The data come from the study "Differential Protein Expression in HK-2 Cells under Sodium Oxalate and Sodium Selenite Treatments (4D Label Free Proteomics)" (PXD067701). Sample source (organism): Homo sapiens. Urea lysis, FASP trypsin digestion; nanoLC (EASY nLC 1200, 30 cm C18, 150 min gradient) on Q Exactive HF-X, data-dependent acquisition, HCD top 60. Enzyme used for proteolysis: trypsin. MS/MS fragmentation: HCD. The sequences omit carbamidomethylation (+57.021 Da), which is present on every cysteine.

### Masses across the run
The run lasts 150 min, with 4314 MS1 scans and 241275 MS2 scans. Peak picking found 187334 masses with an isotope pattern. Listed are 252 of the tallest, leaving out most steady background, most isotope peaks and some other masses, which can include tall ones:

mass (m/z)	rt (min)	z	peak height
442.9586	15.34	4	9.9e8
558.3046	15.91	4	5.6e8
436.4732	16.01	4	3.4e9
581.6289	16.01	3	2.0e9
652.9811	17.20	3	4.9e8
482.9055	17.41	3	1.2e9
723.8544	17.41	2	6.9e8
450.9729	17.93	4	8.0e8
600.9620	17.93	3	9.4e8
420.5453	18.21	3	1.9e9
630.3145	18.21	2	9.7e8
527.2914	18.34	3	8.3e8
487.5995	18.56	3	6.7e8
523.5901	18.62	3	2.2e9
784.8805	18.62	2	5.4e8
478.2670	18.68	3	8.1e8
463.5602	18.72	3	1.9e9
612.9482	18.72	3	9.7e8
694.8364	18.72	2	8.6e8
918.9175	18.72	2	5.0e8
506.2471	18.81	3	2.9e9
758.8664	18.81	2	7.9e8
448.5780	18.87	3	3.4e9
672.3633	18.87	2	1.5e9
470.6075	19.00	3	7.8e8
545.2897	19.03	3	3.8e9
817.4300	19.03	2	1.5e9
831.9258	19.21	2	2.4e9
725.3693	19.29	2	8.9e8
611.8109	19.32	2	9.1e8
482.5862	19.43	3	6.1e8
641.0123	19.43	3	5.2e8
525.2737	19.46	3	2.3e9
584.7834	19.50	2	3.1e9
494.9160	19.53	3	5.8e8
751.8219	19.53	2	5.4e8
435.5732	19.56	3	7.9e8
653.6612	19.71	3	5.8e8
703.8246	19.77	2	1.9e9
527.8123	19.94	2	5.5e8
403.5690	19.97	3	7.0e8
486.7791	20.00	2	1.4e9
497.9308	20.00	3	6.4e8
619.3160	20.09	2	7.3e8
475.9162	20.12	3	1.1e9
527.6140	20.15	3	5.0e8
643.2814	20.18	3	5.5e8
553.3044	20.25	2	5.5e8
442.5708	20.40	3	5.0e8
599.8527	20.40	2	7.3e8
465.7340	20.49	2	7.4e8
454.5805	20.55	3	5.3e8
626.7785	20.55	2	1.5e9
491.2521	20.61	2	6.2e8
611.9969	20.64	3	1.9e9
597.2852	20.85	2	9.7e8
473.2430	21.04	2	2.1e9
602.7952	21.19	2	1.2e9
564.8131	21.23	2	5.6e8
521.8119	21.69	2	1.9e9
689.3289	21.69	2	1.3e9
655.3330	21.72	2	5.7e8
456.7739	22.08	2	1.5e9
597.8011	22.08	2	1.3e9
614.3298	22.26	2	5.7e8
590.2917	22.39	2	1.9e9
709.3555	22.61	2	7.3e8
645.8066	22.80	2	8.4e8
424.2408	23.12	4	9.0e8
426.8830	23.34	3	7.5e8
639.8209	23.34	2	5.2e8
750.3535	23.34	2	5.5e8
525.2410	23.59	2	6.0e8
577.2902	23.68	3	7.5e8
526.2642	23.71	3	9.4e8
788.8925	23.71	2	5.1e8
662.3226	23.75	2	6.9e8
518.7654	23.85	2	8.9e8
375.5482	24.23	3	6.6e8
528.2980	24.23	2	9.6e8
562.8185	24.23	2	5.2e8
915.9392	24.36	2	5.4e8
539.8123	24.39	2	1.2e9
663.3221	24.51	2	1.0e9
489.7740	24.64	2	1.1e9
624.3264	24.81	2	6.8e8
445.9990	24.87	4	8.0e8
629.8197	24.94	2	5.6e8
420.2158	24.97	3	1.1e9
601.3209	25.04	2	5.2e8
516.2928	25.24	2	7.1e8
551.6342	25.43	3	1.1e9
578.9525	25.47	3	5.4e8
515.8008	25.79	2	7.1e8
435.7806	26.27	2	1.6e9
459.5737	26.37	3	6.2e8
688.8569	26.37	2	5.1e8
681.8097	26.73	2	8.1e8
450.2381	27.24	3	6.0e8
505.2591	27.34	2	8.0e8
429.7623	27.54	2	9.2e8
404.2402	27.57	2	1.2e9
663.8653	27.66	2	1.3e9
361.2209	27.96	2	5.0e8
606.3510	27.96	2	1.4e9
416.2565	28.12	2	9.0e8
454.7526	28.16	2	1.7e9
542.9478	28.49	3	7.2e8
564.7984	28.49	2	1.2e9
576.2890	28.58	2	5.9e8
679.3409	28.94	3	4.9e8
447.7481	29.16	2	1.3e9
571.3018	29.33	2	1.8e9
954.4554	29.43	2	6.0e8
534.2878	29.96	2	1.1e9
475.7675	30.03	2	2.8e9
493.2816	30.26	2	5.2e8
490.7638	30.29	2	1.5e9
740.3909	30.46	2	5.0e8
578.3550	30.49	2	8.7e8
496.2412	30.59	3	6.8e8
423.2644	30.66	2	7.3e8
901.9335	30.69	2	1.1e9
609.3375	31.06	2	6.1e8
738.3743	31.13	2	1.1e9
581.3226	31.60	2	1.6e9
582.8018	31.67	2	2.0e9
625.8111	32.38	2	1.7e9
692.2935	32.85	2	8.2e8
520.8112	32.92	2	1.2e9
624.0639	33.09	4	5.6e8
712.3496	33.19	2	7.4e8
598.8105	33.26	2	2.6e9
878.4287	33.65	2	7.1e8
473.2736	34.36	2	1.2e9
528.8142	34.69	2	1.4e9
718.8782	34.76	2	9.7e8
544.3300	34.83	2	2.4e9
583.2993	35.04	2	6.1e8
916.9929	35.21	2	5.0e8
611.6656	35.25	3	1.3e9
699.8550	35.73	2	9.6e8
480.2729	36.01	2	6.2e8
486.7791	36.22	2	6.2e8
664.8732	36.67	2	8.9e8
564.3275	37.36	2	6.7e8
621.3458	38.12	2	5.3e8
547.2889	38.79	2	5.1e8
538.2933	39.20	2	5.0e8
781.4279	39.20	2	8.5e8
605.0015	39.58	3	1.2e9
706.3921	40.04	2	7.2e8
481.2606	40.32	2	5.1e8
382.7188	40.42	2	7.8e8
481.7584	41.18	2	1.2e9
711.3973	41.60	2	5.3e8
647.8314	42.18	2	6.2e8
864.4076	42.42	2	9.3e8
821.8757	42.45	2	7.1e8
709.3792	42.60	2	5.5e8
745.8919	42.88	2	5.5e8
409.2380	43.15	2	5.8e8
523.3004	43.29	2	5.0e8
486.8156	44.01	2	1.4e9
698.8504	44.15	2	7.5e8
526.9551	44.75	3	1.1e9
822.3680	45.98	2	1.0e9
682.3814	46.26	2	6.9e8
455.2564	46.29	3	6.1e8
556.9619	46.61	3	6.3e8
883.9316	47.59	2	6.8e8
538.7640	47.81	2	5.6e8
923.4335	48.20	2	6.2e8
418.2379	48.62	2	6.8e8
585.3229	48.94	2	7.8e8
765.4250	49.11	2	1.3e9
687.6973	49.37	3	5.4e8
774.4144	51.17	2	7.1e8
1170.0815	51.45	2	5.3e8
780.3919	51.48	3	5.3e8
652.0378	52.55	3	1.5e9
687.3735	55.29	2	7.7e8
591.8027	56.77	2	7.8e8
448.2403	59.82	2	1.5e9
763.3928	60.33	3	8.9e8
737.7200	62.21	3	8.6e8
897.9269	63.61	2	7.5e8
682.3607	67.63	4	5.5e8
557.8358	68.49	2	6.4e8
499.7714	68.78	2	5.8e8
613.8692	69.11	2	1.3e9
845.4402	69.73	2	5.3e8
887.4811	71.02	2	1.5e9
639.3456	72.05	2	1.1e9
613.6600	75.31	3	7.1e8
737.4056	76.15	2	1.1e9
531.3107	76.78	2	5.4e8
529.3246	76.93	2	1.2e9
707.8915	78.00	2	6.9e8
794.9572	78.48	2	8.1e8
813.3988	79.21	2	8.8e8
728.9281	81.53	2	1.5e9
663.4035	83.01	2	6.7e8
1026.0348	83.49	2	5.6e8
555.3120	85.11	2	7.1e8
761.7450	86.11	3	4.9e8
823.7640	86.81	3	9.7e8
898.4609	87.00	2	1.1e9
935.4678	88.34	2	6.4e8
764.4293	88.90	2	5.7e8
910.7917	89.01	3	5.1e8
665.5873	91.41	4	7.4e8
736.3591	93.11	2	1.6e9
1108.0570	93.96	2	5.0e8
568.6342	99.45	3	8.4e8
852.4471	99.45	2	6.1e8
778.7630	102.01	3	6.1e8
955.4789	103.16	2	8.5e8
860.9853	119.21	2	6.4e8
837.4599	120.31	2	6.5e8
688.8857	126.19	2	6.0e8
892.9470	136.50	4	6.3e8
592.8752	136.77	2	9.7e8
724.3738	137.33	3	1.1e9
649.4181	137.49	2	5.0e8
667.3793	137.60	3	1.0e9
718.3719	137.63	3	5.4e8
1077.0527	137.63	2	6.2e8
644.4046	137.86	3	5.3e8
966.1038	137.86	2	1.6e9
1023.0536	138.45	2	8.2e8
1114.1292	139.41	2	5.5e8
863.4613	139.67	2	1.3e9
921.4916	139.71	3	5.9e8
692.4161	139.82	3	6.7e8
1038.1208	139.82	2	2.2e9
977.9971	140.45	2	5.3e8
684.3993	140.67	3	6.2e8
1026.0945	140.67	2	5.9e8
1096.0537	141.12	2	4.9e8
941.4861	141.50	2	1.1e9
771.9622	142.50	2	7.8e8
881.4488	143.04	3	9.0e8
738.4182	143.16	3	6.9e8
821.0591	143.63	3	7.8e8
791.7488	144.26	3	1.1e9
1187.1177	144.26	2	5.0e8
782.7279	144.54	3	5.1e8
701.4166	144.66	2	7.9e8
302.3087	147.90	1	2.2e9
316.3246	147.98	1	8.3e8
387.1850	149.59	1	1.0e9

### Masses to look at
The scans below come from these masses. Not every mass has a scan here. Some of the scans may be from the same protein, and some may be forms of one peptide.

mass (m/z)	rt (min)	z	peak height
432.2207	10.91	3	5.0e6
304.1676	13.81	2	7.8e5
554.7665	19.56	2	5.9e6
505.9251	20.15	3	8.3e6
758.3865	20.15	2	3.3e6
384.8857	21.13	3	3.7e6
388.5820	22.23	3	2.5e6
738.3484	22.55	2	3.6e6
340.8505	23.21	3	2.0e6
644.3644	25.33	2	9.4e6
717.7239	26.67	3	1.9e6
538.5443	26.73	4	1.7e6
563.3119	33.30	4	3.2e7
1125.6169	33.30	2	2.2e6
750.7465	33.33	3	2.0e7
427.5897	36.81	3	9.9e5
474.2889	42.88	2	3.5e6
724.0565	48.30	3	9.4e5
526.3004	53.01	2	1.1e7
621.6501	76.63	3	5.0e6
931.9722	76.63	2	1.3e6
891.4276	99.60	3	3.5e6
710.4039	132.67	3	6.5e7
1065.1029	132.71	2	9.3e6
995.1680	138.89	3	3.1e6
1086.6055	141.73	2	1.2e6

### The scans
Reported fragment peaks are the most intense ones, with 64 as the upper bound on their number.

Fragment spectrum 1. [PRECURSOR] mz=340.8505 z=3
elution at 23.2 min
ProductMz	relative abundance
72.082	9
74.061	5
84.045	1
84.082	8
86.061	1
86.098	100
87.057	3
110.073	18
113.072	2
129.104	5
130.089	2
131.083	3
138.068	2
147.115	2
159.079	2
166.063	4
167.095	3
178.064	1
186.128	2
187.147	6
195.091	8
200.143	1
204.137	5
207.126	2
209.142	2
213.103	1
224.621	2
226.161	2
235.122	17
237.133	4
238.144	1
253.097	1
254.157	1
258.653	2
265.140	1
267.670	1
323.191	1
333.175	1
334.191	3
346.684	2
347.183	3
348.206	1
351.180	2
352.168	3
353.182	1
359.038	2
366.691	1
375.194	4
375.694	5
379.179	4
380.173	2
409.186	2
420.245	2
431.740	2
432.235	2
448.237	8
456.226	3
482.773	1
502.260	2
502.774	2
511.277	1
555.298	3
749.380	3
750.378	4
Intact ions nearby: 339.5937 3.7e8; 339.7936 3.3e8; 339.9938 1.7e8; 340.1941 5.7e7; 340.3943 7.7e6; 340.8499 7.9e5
Sequences that fit: {"GTIGHVDHGK": "99%"}
Marked peaks: y(1) = 147.115; y(1)^2+ = 74.061; y(2) = 204.137; y(4) = 456.226; y(5) = 555.298; y(6)^2+ = 346.684; y(7) = 749.380; y(7)^2+ = 375.194; y(8)^2+ = 431.740; b(2) = 159.079; y(1)-H2O = 129.104; y(1)-NH3 = 130.089; y(2)-H2O = 186.128; b(5)-H2O = 448.237; b(5)-H2O^2+ = 224.621; a(2) = 131.083; int. GH-CO = 167.095; int. GH = 195.091; int. DH = 253.097; int. HVD = 352.168; int. GHVD = 409.186; immonium V = 72.082; immonium K-NH3 = 84.082; immonium L/I = 86.098; immonium H = 110.073

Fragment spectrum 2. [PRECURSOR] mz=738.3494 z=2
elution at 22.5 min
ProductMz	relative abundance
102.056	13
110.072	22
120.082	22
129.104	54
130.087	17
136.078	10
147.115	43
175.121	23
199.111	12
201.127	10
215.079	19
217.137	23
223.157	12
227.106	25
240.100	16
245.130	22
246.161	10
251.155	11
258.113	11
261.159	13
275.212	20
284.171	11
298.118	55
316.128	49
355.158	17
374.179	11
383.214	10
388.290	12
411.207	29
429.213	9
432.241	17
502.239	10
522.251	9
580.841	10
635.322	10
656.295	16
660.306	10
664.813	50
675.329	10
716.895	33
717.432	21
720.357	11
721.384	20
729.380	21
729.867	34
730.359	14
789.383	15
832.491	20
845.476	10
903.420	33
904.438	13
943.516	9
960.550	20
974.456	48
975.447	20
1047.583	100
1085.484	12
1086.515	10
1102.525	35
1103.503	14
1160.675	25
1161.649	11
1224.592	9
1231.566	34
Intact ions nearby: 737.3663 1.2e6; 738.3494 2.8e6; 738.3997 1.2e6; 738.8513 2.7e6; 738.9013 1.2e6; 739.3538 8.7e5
Sequences that fit: {"FPEQANNNEWAR": "99%"}
Marked peaks: y(1) = 175.121; y(2) = 246.161; y(3) = 432.241; y(5) = 675.329; y(7) = 903.420; y(8) = 974.456; y(9) = 1102.525; y(10) = 1231.566; y(11)^2+ = 664.813; b(2) = 245.130; b(3) = 374.179; b(4) = 502.239; y(9)-NH3 = 1085.484; y(11)-NH3^2+ = 656.295; a(2) = 217.137; immonium E = 102.056; immonium F = 120.082

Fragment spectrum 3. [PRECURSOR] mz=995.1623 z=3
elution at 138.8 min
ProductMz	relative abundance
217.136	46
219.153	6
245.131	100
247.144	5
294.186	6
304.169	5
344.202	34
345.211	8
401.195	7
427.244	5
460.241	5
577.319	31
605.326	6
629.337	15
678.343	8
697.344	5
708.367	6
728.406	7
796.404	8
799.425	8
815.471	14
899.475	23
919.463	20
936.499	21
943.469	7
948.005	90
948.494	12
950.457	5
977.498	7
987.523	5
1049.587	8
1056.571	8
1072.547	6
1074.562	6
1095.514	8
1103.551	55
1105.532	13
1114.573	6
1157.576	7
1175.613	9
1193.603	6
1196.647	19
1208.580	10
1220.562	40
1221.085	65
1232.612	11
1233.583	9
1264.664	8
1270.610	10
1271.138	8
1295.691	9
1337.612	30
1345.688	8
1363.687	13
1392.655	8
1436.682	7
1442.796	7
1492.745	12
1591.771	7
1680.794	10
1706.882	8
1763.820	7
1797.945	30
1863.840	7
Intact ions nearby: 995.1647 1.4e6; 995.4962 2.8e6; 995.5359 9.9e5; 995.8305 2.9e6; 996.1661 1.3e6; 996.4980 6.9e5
Sequences that fit: {"TVPFVPISGWHGDNMLEPSPNMPWFK": "90%"}
Marked peaks: y(2) = 294.186; y(4) = 577.319; y(5) = 708.367; y(7) = 919.463; y(7)^2+ = 460.241; y(9) = 1103.551; y(10) = 1232.612; y(11) = 1345.688; y(16)^2+ = 950.457; y(21)^2+ = 1220.562; b(13)^2+ = 697.344; b(4)-H2O = 427.244; b(20)-H2O^2+ = 1072.547

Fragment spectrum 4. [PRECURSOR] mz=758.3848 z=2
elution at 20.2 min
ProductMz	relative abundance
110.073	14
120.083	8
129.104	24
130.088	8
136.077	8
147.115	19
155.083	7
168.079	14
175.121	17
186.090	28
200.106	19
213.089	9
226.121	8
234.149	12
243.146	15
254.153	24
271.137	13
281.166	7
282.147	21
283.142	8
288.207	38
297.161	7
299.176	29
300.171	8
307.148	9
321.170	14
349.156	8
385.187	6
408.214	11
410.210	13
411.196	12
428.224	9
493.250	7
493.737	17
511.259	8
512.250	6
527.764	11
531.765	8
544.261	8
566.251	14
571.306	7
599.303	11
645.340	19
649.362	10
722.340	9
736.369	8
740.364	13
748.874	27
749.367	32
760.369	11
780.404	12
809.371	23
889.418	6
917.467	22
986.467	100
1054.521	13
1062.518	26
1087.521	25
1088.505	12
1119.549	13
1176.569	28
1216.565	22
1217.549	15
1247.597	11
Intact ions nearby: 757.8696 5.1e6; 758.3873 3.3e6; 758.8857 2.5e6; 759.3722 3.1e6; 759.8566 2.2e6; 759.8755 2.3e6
Sequences that fit: {"SGGFLHHMAGLSSSK": "99%"}
Marked peaks: y(1) = 147.115; y(2) = 234.149; y(4) = 408.214; y(7) = 649.362; y(8) = 780.404; y(9) = 917.467; y(10) = 1054.521; y(10)^2+ = 527.764; b(4) = 349.156; b(6) = 599.303; b(7) = 736.369; y(1)-H2O = 129.104; y(1)-NH3 = 130.088; a(6) = 571.306; immonium H = 110.073; immonium F = 120.083

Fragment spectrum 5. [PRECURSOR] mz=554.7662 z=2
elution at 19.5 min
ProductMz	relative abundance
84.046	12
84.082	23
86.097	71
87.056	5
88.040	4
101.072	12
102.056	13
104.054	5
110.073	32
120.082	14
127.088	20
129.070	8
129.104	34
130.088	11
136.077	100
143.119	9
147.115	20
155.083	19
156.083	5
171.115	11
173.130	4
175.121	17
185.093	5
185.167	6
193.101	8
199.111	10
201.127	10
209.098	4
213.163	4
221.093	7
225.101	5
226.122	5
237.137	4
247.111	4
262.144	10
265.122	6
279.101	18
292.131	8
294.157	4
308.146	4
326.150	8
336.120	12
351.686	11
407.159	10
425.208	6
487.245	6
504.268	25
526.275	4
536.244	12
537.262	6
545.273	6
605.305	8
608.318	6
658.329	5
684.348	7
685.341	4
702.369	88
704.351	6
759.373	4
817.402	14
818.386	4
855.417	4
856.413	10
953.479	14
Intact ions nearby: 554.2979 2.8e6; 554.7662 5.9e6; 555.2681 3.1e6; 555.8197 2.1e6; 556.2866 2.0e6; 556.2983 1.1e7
Sequences that fit: {"AGYDPTPTMR": "99%"}
Marked peaks: y(1) = 175.121; y(4) = 504.268; y(5) = 605.305; y(6) = 702.369; y(6)^2+ = 351.686; y(7) = 817.402; b(3) = 292.131; b(4) = 407.159; y(4)-NH3 = 487.245; y(5)-H2O^2+ = 294.157; y(6)-H2O = 684.348; y(6)-NH3 = 685.341; a(2) = 101.072; int. GYD = 336.120; immonium D = 88.040; immonium M = 104.054; immonium Y = 136.077

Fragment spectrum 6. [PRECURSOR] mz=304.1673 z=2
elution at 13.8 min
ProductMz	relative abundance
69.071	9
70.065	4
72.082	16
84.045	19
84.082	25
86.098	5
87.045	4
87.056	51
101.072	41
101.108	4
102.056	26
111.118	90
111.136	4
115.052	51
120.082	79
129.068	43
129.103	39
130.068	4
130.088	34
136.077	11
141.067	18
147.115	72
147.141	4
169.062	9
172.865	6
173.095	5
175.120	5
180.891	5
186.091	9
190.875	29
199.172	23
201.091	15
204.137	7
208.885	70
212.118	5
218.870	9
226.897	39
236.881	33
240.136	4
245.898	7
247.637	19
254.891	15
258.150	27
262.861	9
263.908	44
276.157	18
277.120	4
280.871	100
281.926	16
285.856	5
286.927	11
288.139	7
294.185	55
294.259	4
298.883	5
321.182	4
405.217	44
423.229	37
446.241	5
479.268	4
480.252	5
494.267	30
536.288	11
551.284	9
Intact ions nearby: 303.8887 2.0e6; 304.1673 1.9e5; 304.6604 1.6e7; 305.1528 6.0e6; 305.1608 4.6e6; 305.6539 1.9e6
Sequences that fit: {"AGGAFGK": "95%"}
Marked peaks: y(1) = 147.115; y(2) = 204.137; y(5) = 479.268; y(5)^2+ = 240.136; y(6) = 536.288; b(2) = 129.068; b(3) = 186.091; y(1)-H2O = 129.103; y(1)-NH3 = 130.088; y(4)-NH3 = 405.217; a(2) = 101.072; immonium K-NH3 = 84.082; immonium K = 101.108; immonium F = 120.082

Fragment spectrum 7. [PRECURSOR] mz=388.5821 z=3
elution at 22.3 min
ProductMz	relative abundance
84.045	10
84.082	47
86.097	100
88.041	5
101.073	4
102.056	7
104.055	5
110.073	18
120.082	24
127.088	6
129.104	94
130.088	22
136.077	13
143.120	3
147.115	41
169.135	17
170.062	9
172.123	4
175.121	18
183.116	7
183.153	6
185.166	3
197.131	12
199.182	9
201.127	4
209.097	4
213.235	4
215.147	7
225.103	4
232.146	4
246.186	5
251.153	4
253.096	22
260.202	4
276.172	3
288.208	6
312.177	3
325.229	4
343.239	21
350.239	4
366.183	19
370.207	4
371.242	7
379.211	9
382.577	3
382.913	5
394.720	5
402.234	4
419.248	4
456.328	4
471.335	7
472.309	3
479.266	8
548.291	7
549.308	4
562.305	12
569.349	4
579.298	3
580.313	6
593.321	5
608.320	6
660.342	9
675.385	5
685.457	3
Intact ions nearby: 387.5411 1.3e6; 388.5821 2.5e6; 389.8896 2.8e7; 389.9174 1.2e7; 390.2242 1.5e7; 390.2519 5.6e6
Sequences that fit: {"DHLLTLKPVK": "99%"}
Marked peaks: y(1) = 147.115; y(2) = 246.186; y(3) = 343.239; y(3)^2+ = 172.123; y(4) = 471.335; y(8)^2+ = 456.328; y(9)^3+ = 350.239; b(2) = 253.096; b(3) = 366.183; b(4) = 479.266; b(5) = 580.313; y(1)-H2O = 129.104; y(1)-NH3 = 130.088; y(3)-H2O = 325.229; b(5)-H2O = 562.305; b(6)-H2O = 675.385; a(1) = 88.041; a(2) = 225.103; prec-H2O^3+ = 382.577; prec-NH3^3+ = 382.913; int. PV-CO = 169.135; int. PV = 197.131; int. HL = 251.153; immonium K-NH3 = 84.082; immonium L/I = 86.097; immonium H = 110.073

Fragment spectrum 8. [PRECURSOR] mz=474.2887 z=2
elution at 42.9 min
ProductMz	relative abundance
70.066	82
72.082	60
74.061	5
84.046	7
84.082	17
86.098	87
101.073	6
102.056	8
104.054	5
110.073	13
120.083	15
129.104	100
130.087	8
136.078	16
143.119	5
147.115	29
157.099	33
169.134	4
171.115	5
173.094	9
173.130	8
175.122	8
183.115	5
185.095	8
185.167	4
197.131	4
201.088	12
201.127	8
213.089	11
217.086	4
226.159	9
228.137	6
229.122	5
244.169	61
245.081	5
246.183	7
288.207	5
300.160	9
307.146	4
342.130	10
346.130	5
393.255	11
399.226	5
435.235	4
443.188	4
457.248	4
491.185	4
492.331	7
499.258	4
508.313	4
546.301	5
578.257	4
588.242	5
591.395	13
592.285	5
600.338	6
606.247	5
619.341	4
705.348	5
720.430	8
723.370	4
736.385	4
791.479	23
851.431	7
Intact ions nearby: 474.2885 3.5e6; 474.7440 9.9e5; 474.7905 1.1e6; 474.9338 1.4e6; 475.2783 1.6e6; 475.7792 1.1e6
Sequences that fit: {"GVAEVVFVK": "99%"}
Marked peaks: y(1) = 147.115; y(2) = 246.183; y(3) = 393.255; y(5) = 591.395; y(7) = 791.479; b(2) = 157.099; b(3) = 228.137; y(1)-NH3 = 130.087; a(2) = 129.104; int. VAE = 300.160; int. VAEV = 399.226; immonium V = 72.082; immonium E-H2O = 84.046; immonium K-NH3 = 84.082; immonium E = 102.056; immonium F = 120.083

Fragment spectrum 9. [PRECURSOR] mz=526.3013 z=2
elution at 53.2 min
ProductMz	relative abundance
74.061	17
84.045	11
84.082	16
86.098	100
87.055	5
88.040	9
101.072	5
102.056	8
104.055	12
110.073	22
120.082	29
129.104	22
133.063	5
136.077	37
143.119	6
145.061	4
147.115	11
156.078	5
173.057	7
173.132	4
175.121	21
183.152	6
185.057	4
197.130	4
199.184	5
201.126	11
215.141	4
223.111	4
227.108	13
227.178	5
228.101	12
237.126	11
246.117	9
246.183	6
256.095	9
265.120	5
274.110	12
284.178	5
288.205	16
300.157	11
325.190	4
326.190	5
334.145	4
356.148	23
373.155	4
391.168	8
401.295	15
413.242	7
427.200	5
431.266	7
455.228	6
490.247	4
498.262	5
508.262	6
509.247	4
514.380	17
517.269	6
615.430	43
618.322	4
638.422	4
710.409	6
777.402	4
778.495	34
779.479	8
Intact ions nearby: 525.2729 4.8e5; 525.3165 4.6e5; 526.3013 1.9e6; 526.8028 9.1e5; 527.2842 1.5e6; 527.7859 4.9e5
Sequences that fit: {"DGTYTLIIR": "99%"}
Marked peaks: y(1) = 175.121; y(2) = 288.205; y(3) = 401.295; y(4) = 514.380; y(5) = 615.430; y(6) = 778.495; b(2) = 173.057; b(3) = 274.110; y(7)-H2O^2+ = 431.266; b(3)-H2O = 256.095; a(1) = 88.040; a(2) = 145.061; a(3) = 246.117; int. TL-H2O = 197.130; int. LI-CO = 199.184; int. TL = 215.141; int. LI = 227.178; int. TY-CO = 237.126; int. TY = 265.120; immonium T = 74.061; immonium L/I = 86.098; immonium Y = 136.077

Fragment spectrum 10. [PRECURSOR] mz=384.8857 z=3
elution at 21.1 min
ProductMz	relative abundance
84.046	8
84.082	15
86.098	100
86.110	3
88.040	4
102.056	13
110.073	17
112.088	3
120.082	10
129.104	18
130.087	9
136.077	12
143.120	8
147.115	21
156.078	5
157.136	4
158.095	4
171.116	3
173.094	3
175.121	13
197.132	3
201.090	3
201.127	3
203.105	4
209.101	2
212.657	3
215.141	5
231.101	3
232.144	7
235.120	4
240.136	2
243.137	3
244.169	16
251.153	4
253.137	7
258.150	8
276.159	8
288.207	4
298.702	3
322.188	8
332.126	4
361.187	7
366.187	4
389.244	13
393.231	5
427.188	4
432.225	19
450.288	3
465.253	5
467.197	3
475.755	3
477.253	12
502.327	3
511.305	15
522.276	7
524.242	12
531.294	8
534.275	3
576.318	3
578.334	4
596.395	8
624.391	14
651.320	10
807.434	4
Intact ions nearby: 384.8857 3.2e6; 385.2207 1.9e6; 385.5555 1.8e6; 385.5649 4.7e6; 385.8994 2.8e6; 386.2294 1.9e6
Sequences that fit: {"AIHAEEILEK": "99%"}
Marked peaks: y(1) = 147.115; y(2) = 276.159; y(3) = 389.244; y(4) = 502.327; b(3) = 322.188; b(4) = 393.231; b(5) = 522.276; b(6) = 651.320; y(1)-H2O = 129.104; y(1)-NH3 = 130.087; y(2)-H2O = 258.150; y(8)-H2O^2+ = 475.755; a(2) = 157.136; int. HAEE = 467.197; immonium E-H2O = 84.046; immonium K-NH3 = 84.082; immonium L/I = 86.098; immonium E = 102.056; immonium H = 110.073

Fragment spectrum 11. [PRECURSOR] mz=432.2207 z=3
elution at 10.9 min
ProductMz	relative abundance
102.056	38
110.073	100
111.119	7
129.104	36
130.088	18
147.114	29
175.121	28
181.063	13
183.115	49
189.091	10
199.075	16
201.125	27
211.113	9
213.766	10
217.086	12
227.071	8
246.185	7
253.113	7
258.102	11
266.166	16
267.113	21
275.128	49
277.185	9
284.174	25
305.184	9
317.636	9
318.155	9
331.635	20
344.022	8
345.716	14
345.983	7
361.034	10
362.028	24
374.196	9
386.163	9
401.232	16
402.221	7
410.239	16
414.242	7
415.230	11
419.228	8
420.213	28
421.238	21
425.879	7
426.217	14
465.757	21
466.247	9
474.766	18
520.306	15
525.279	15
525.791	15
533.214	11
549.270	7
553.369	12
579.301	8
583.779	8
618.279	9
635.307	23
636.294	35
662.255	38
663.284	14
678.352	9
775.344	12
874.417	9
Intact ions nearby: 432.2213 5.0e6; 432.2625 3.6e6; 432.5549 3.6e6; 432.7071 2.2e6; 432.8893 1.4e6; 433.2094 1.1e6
Sequences that fit: {"HHEEEIVHHK": "99%"}
Marked peaks: y(1) = 147.114; y(2) = 284.174; y(3) = 421.238; y(4) = 520.306; y(9)^2+ = 579.301; b(2) = 275.128; b(4) = 533.214; b(4)^2+ = 267.113; b(5) = 662.255; b(5)^2+ = 331.635; b(6) = 775.344; b(7) = 874.417; y(1)-H2O = 129.104; y(1)-NH3 = 130.088; y(2)-H2O = 266.166; b(3)-H2O = 386.163; b(4)-H2O^2+ = 258.102; prec-H2O^3+ = 426.217; int. VHH = 374.196; immonium E = 102.056; immonium H = 110.073

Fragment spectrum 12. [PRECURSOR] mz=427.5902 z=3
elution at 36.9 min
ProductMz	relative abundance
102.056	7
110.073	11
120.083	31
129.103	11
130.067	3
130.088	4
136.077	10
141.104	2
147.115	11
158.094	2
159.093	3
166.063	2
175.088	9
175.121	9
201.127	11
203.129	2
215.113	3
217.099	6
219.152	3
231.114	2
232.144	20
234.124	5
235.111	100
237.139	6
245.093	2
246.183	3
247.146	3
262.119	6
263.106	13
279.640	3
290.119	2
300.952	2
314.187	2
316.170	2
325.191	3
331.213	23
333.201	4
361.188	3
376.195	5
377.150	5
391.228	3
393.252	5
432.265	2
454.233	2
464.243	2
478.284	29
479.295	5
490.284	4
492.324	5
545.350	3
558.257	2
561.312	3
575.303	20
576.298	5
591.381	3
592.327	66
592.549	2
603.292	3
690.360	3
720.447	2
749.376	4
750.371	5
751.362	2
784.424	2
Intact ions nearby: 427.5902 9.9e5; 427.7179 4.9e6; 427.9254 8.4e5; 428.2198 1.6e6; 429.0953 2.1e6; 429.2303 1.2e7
Relative to scan 8, this peptide measures about 333.19 Da heavier. Recurring here: that scan's y(1), y(2), y(3) and y(5). Shifted by that mass: that scan's b(2) to 490.284 (b(5) here), b(3) to 561.312 (b(6) here).
Sequences that fit: {"VHPGVAEVVFVK": "98%"}
Marked peaks: y(1) = 147.115; y(2) = 246.183; y(3) = 393.252; y(4) = 492.324; y(5) = 591.381; y(6) = 720.447; b(2) = 237.139; b(5) = 490.284; b(6) = 561.312; b(7) = 690.360; y(1)-H2O = 129.103; y(1)-NH3 = 130.088; immonium E = 102.056; immonium H = 110.073; immonium F = 120.083

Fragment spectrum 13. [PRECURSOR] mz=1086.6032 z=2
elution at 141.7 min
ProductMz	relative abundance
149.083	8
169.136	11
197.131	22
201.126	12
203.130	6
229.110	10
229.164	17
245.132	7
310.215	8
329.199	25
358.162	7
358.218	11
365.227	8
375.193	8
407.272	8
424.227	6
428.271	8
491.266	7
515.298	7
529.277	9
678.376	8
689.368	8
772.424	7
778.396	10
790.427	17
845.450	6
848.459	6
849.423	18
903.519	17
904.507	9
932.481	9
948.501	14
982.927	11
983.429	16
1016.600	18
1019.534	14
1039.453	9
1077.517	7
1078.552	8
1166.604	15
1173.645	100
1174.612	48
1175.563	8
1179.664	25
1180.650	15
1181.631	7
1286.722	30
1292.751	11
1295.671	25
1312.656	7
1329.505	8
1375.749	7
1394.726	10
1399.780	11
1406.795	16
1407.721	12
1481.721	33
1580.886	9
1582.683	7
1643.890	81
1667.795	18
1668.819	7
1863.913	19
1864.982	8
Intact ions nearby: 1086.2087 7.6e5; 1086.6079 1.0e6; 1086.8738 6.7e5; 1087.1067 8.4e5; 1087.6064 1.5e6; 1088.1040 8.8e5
Sequences that fit: {"DLEK(+43.01)PFLLPVEAVYSVPGR": "40%", "something unlisted": "60%"}
Marked peaks: y(3) = 329.199; y(4) = 428.271; y(5) = 515.298; y(8) = 848.459; y(11) = 1173.645; y(12) = 1286.722; y(13) = 1399.780; y(15) = 1643.890; b(3) = 358.162; b(12)-H2O^2+ = 689.368; a(2) = 201.126; int. LPV = 310.215

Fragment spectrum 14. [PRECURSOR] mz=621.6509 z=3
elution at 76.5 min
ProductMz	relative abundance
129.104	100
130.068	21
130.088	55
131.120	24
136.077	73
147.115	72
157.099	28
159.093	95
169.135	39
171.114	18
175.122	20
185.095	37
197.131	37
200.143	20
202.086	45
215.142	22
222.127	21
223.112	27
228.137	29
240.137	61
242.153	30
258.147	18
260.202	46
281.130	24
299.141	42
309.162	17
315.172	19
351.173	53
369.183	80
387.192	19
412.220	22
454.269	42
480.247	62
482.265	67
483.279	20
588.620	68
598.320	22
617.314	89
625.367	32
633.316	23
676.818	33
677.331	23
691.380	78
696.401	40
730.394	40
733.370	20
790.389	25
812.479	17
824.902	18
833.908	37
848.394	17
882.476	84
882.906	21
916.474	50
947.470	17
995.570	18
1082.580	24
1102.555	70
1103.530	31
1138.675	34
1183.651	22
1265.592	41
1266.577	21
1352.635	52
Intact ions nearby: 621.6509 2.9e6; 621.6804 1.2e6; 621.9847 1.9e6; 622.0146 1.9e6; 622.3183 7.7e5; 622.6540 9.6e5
Sequences that fit: {"VPSNLSYGEWLHGFEK": "99%"}
Marked peaks: y(1) = 147.115; y(4) = 480.247; y(5) = 617.314; y(5)^2+ = 309.162; y(6) = 730.394; y(7) = 916.474; y(9) = 1102.555; y(10) = 1265.592; y(10)^2+ = 633.316; y(11) = 1352.635; y(11)^2+ = 676.818; y(12)^2+ = 733.370; y(13)^2+ = 790.389; y(14)^2+ = 833.908; y(15)^3+ = 588.620; b(2) = 197.131; b(6) = 598.320; b(9) = 947.470; y(1)-H2O = 129.104; y(1)-NH3 = 130.088; y(2)-H2O = 258.147; y(2)-NH3^2+ = 130.068; y(14)-H2O^2+ = 824.902; a(2) = 169.135; int. SNL = 315.172; int. PSNL = 412.220; immonium Y = 136.077; immonium W = 159.093

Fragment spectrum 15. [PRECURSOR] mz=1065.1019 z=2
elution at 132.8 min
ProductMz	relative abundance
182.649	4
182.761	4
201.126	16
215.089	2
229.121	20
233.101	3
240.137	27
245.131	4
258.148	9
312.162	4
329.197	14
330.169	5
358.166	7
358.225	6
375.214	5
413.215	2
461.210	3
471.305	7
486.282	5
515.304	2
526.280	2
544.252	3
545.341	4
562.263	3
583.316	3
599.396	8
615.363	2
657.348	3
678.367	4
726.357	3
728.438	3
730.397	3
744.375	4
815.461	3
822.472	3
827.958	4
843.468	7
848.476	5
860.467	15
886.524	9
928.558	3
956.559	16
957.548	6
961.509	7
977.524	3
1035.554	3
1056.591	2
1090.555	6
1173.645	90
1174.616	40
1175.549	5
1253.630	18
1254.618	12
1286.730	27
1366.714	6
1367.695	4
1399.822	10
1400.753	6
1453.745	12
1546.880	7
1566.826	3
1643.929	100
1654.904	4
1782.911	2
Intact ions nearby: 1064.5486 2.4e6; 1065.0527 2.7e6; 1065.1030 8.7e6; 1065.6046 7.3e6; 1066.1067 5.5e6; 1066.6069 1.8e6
Sequences that fit: {"DLEKPFLLPVEAVYSVPGR": "99%"}
Marked peaks: y(3) = 329.197; y(5) = 515.304; y(6) = 678.367; y(8) = 848.476; y(9) = 977.524; y(11) = 1173.645; y(12) = 1286.730; y(13) = 1399.822; y(14) = 1546.880; y(15) = 1643.929; y(15)^2+ = 822.472; y(16)^2+ = 886.524; b(2) = 229.121; b(3) = 358.166; b(5) = 583.316; b(6) = 730.397; b(7) = 843.468; b(8) = 956.559; a(2) = 201.126; a(3) = 330.169; a(8) = 928.558; prec-NH3^2+ = 1056.591; int. EK-H2O = 240.137; int. PF = 245.131; int. EK = 258.148; int. PFLL = 471.305
Likely interfering peptide: MTLDTLSIYETPSMGLLDK (2+), giving b(4) = 461.210; y(5) = 545.341; b(5) = 562.263; y(8) = 860.467; y(10) = 1090.555; y(11) = 1253.630; y(12) = 1366.714; y(13) = 1453.745; y(14) = 1566.826; y(16) = 1782.911

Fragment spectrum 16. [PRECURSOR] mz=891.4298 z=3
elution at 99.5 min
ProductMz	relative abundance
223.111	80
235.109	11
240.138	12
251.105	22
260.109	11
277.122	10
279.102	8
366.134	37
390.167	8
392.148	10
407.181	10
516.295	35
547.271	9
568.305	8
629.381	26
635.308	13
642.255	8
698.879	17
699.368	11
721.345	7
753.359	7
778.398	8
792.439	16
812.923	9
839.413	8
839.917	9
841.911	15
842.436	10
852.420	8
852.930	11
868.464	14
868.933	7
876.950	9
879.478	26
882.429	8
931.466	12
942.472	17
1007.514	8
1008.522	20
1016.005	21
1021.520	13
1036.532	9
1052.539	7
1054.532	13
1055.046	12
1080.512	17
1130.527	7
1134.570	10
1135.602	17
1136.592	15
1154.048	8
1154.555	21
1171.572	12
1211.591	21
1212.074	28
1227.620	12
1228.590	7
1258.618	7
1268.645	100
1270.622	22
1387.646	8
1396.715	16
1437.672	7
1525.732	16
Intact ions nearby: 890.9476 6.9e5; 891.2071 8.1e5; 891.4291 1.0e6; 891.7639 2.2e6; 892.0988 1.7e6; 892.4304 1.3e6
Sequences that fit: {"SYDFEFMQVEKPYESYIGANVR": "99%"}
Marked peaks: y(5) = 516.295; y(6) = 629.381; y(7) = 792.439; y(8) = 879.478; y(9) = 1008.522; y(10) = 1171.572; y(11) = 1268.645; y(12) = 1396.715; y(14)^2+ = 812.923; y(15)^2+ = 876.950; y(16)^2+ = 942.472; y(17)^2+ = 1016.005; y(18)^2+ = 1080.512; y(19)^2+ = 1154.048; y(20)^2+ = 1211.591; b(2) = 251.105; b(3) = 366.134; y(10)-NH3 = 1154.555; a(2) = 223.111; int. MQ = 260.109; int. PYE = 390.167; int. DFE = 392.148

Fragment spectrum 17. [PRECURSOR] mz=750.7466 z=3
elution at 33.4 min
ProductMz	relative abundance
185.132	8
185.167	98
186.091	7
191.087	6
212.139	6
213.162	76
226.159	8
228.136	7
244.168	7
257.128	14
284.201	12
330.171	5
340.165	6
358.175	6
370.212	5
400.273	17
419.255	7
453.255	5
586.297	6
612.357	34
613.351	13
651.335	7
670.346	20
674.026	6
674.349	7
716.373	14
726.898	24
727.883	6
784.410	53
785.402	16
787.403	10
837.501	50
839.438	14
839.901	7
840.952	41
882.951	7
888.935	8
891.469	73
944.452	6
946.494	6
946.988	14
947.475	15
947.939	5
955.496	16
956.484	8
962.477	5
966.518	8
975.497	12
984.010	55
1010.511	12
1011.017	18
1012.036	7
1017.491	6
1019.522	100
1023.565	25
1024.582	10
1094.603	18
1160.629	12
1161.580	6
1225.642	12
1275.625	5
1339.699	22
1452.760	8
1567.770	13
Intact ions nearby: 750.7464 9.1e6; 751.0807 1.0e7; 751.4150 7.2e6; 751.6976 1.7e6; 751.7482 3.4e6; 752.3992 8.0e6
Sequences that fit: {"VLAGQTLDINMAGEPKPDRPK": "99%"}
Marked peaks: y(2) = 244.168; y(3) = 400.273; y(5) = 612.357; y(7) = 837.501; y(7)^2+ = 419.255; y(8) = 966.518; y(9) = 1023.565; y(10) = 1094.603; y(11) = 1225.642; y(12) = 1339.699; y(12)^2+ = 670.346; y(13) = 1452.760; y(13)^2+ = 726.898; y(14) = 1567.770; y(14)^2+ = 784.410; y(15)^2+ = 840.952; y(16)^2+ = 891.469; y(17)^2+ = 955.496; y(18)^2+ = 984.010; y(19)^2+ = 1019.522; b(2) = 213.162; b(3) = 284.201; y(16)-NH3^2+ = 882.951; y(17)-H2O^2+ = 946.494; y(17)-NH3^2+ = 946.988; y(18)-NH3^2+ = 975.497; y(19)-H2O^2+ = 1010.511; y(19)-NH3^2+ = 1011.017; a(2) = 185.167; int. IN = 228.136; int. AGQ = 257.128; int. TLD = 330.171; int. AGQT = 358.175; int. LAGQ = 370.212

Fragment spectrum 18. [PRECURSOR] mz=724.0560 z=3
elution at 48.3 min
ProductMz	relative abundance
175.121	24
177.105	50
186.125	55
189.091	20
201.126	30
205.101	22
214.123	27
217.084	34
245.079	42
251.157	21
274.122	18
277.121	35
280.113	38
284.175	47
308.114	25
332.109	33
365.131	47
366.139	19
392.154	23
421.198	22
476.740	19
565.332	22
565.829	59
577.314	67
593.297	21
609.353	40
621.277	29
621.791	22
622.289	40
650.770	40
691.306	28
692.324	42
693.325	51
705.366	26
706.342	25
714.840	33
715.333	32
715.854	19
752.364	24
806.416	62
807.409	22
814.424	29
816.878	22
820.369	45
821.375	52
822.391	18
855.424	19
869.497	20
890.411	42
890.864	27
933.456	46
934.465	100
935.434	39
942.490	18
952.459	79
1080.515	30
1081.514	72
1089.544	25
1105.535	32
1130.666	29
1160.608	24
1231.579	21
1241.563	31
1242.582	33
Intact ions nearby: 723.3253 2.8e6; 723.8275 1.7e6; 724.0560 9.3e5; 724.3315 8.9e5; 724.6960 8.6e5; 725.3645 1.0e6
Sequences that fit: {"NVLVDNIELASTSSPEEKPK": "60%", "something unlisted": "40%"}
Marked peaks: y(4)^2+ = 251.157; y(7) = 814.424; y(10) = 1089.544; b(2) = 214.123; y(15)-H2O^2+ = 806.416; a(2) = 186.125

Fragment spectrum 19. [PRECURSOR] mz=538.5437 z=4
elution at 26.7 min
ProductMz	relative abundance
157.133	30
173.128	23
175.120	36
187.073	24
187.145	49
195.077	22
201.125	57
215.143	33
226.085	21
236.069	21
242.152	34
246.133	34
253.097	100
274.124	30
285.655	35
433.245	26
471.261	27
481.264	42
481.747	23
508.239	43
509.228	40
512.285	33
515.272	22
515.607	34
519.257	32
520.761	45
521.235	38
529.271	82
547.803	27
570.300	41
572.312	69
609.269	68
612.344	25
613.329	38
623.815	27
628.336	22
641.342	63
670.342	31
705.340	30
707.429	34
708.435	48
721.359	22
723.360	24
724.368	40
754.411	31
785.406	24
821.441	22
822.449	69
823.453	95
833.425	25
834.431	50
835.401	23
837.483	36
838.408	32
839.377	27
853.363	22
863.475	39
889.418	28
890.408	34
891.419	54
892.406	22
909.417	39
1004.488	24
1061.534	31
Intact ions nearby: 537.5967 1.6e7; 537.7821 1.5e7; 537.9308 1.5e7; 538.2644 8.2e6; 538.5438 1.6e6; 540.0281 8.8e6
Compared with scan 17, the neutral mass is about 99.07 Da lighter. Shared peaks include that scan's y(5), y(7) and y(12)^2+.
Sequences that fit: {"LAGQTLDINMAGEPKPDRPK": "90%"}
Marked peaks: y(5) = 612.344; y(7) = 837.483; y(9)^2+ = 512.285; y(10)^2+ = 547.803; y(11)^2+ = 613.329; y(12)^2+ = 670.342; b(3) = 242.152; b(5) = 471.261; a(2) = 157.133

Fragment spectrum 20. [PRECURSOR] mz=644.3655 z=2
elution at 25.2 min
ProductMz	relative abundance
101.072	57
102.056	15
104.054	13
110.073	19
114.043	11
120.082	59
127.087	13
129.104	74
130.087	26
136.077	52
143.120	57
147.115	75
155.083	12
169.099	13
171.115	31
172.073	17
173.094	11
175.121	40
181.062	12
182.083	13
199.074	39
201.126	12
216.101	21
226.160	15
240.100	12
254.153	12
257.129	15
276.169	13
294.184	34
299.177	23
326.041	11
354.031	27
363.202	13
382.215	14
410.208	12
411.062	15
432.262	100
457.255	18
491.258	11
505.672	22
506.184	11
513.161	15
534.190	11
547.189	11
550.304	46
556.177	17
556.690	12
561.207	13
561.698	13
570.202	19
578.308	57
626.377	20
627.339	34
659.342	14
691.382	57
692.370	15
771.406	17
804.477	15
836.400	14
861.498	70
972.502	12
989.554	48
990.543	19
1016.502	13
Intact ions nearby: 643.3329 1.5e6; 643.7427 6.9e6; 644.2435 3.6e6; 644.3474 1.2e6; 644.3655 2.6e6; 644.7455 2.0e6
Sequences that fit: {"GIQQGLLSQSTR": "99%"}
Marked peaks: y(1) = 175.121; y(2) = 276.169; y(3) = 363.202; y(4) = 491.258; y(6) = 691.382; y(7) = 804.477; y(8) = 861.498; y(9) = 989.554; b(2) = 171.115; b(3) = 299.177; y(10)-H2O^2+ = 550.304; b(4)-NH3 = 410.208; a(2) = 143.120; immonium Q = 101.072

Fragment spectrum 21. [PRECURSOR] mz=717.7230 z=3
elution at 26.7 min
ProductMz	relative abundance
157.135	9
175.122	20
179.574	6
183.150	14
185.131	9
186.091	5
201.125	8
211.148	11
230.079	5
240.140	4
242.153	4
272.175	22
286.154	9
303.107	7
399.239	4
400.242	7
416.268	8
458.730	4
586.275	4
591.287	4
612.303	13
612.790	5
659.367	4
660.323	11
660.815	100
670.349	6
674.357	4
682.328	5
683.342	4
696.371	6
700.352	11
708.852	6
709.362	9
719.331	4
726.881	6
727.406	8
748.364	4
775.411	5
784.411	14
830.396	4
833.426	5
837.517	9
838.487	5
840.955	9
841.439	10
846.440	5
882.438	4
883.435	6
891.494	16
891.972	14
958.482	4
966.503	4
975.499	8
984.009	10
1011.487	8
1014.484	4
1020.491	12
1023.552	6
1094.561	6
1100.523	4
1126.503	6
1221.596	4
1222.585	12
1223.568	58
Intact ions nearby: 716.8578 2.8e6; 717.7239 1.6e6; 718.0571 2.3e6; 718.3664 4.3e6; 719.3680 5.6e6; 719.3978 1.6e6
Compared with scan 17, the neutral mass is about 99.07 Da lighter. The peaks in common include that scan's y(7), y(9), y(12)^2+, y(13)^2+, y(14)^2+, y(15)^2+ and y(18)^2+. Moved by the same mass: that scan's b(3) to 185.131 (b(2) here).
Sequences that fit: {"LAGQTLDINMAGEPKPDRPK": "85%", "something unlisted": "15%"}
Marked peaks: y(7) = 837.517; y(9) = 1023.552; y(12)^2+ = 670.349; y(13)^2+ = 726.881; y(14)^2+ = 784.411; y(15)^2+ = 840.955; y(18)^2+ = 984.009; b(2) = 185.131; b(3) = 242.153; y(14)-H2O^2+ = 775.411; y(18)-NH3^2+ = 975.499; b(7)-NH3 = 682.328; a(2) = 157.135

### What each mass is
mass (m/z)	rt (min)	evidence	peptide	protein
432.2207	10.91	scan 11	HHEEEIVHHK	ATP5IF1
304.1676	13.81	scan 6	AGGAFGK	ATP5IF1
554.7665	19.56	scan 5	AGYDPTPTMR	VPS26A
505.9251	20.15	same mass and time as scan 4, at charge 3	SGGFLHHMAGLSSSK	POLDIP3
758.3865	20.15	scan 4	SGGFLHHMAGLSSSK	POLDIP3
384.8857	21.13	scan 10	AIHAEEILEK	EMP3
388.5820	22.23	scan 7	DHLLTLKPVK	EIF3M
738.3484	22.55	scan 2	FPEQANNNEWAR	PSMD3
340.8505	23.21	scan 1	GTIGHVDHGK	TUFM
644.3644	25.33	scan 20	GIQQGLLSQSTR	POLDIP3
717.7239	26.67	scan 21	LAGQTLDINMAGEPKPDRPK	RALY
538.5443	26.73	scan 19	LAGQTLDINMAGEPKPDRPK	RALY
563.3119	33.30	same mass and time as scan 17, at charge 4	VLAGQTLDINMAGEPKPDRPK	RALY
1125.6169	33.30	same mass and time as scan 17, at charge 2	VLAGQTLDINMAGEPKPDRPK	RALY
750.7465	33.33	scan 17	VLAGQTLDINMAGEPKPDRPK	RALY
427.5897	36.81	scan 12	VHPGVAEVVFVK	POLDIP3
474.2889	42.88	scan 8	GVAEVVFVK	POLDIP3
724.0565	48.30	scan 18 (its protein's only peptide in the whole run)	NVLVDNIELASTSSPEEKPK (uncertain)	NIPAL4, if the peptide is right (rests on one peptide)
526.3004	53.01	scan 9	DGTYTLIIR	PSMD3
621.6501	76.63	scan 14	VPSNLSYGEWLHGFEK	KTN1
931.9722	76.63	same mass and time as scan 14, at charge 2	VPSNLSYGEWLHGFEK	KTN1
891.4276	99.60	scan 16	SYDFEFMQVEKPYESYIGANVR	VPS26A
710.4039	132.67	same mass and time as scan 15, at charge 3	DLEKPFLLPVEAVYSVPGR	TUFM
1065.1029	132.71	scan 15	DLEKPFLLPVEAVYSVPGR	TUFM
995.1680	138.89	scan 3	TVPFVPISGWHGDNMLEPSPNMPWFK	EEF1A2
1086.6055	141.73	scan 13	DLEK(+43.01)PFLLPVEAVYSVPGR (only a guess)	TUFM, if the peptide is right

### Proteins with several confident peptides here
- Scans 1 and 15: 2 peptides of Elongation factor Tu, mitochondrial (TUFM, P49411). These scans cover residues 64-73 and 256-274 of its 455 residues. Scan 13 may belong here too.
- Scans 2 and 9: 2 peptides of 26S proteasome non-ATPase regulatory subunit 3 (PSMD3, O43242). These scans cover residues 276-287 and 389-397 of its 534 residues.
- Scans 4, 8, 12 and 20: 4 peptides of Polymerase delta-interacting protein 3 (POLDIP3, Q9BY77). These scans cover residues 35-46, 204-218 and 312-323 of its 421 residues.
- Scans 5 and 16: 2 peptides of Vacuolar protein sorting-associated protein 26A (VPS26A, O75436). These scans cover residues 106-127 and 253-262 of its 327 residues.
- Scans 6 and 11: 2 peptides of ATPase inhibitor, mitochondrial (ATP5IF1, Q9UII2). These scans cover residues 43-49 and 73-82 of its 106 residues.
- Scans 17, 19 and 21: 2 peptides of RNA-binding protein Raly (RALY, Q9UKM9). These scans cover residues 79-99 of its 306 residues.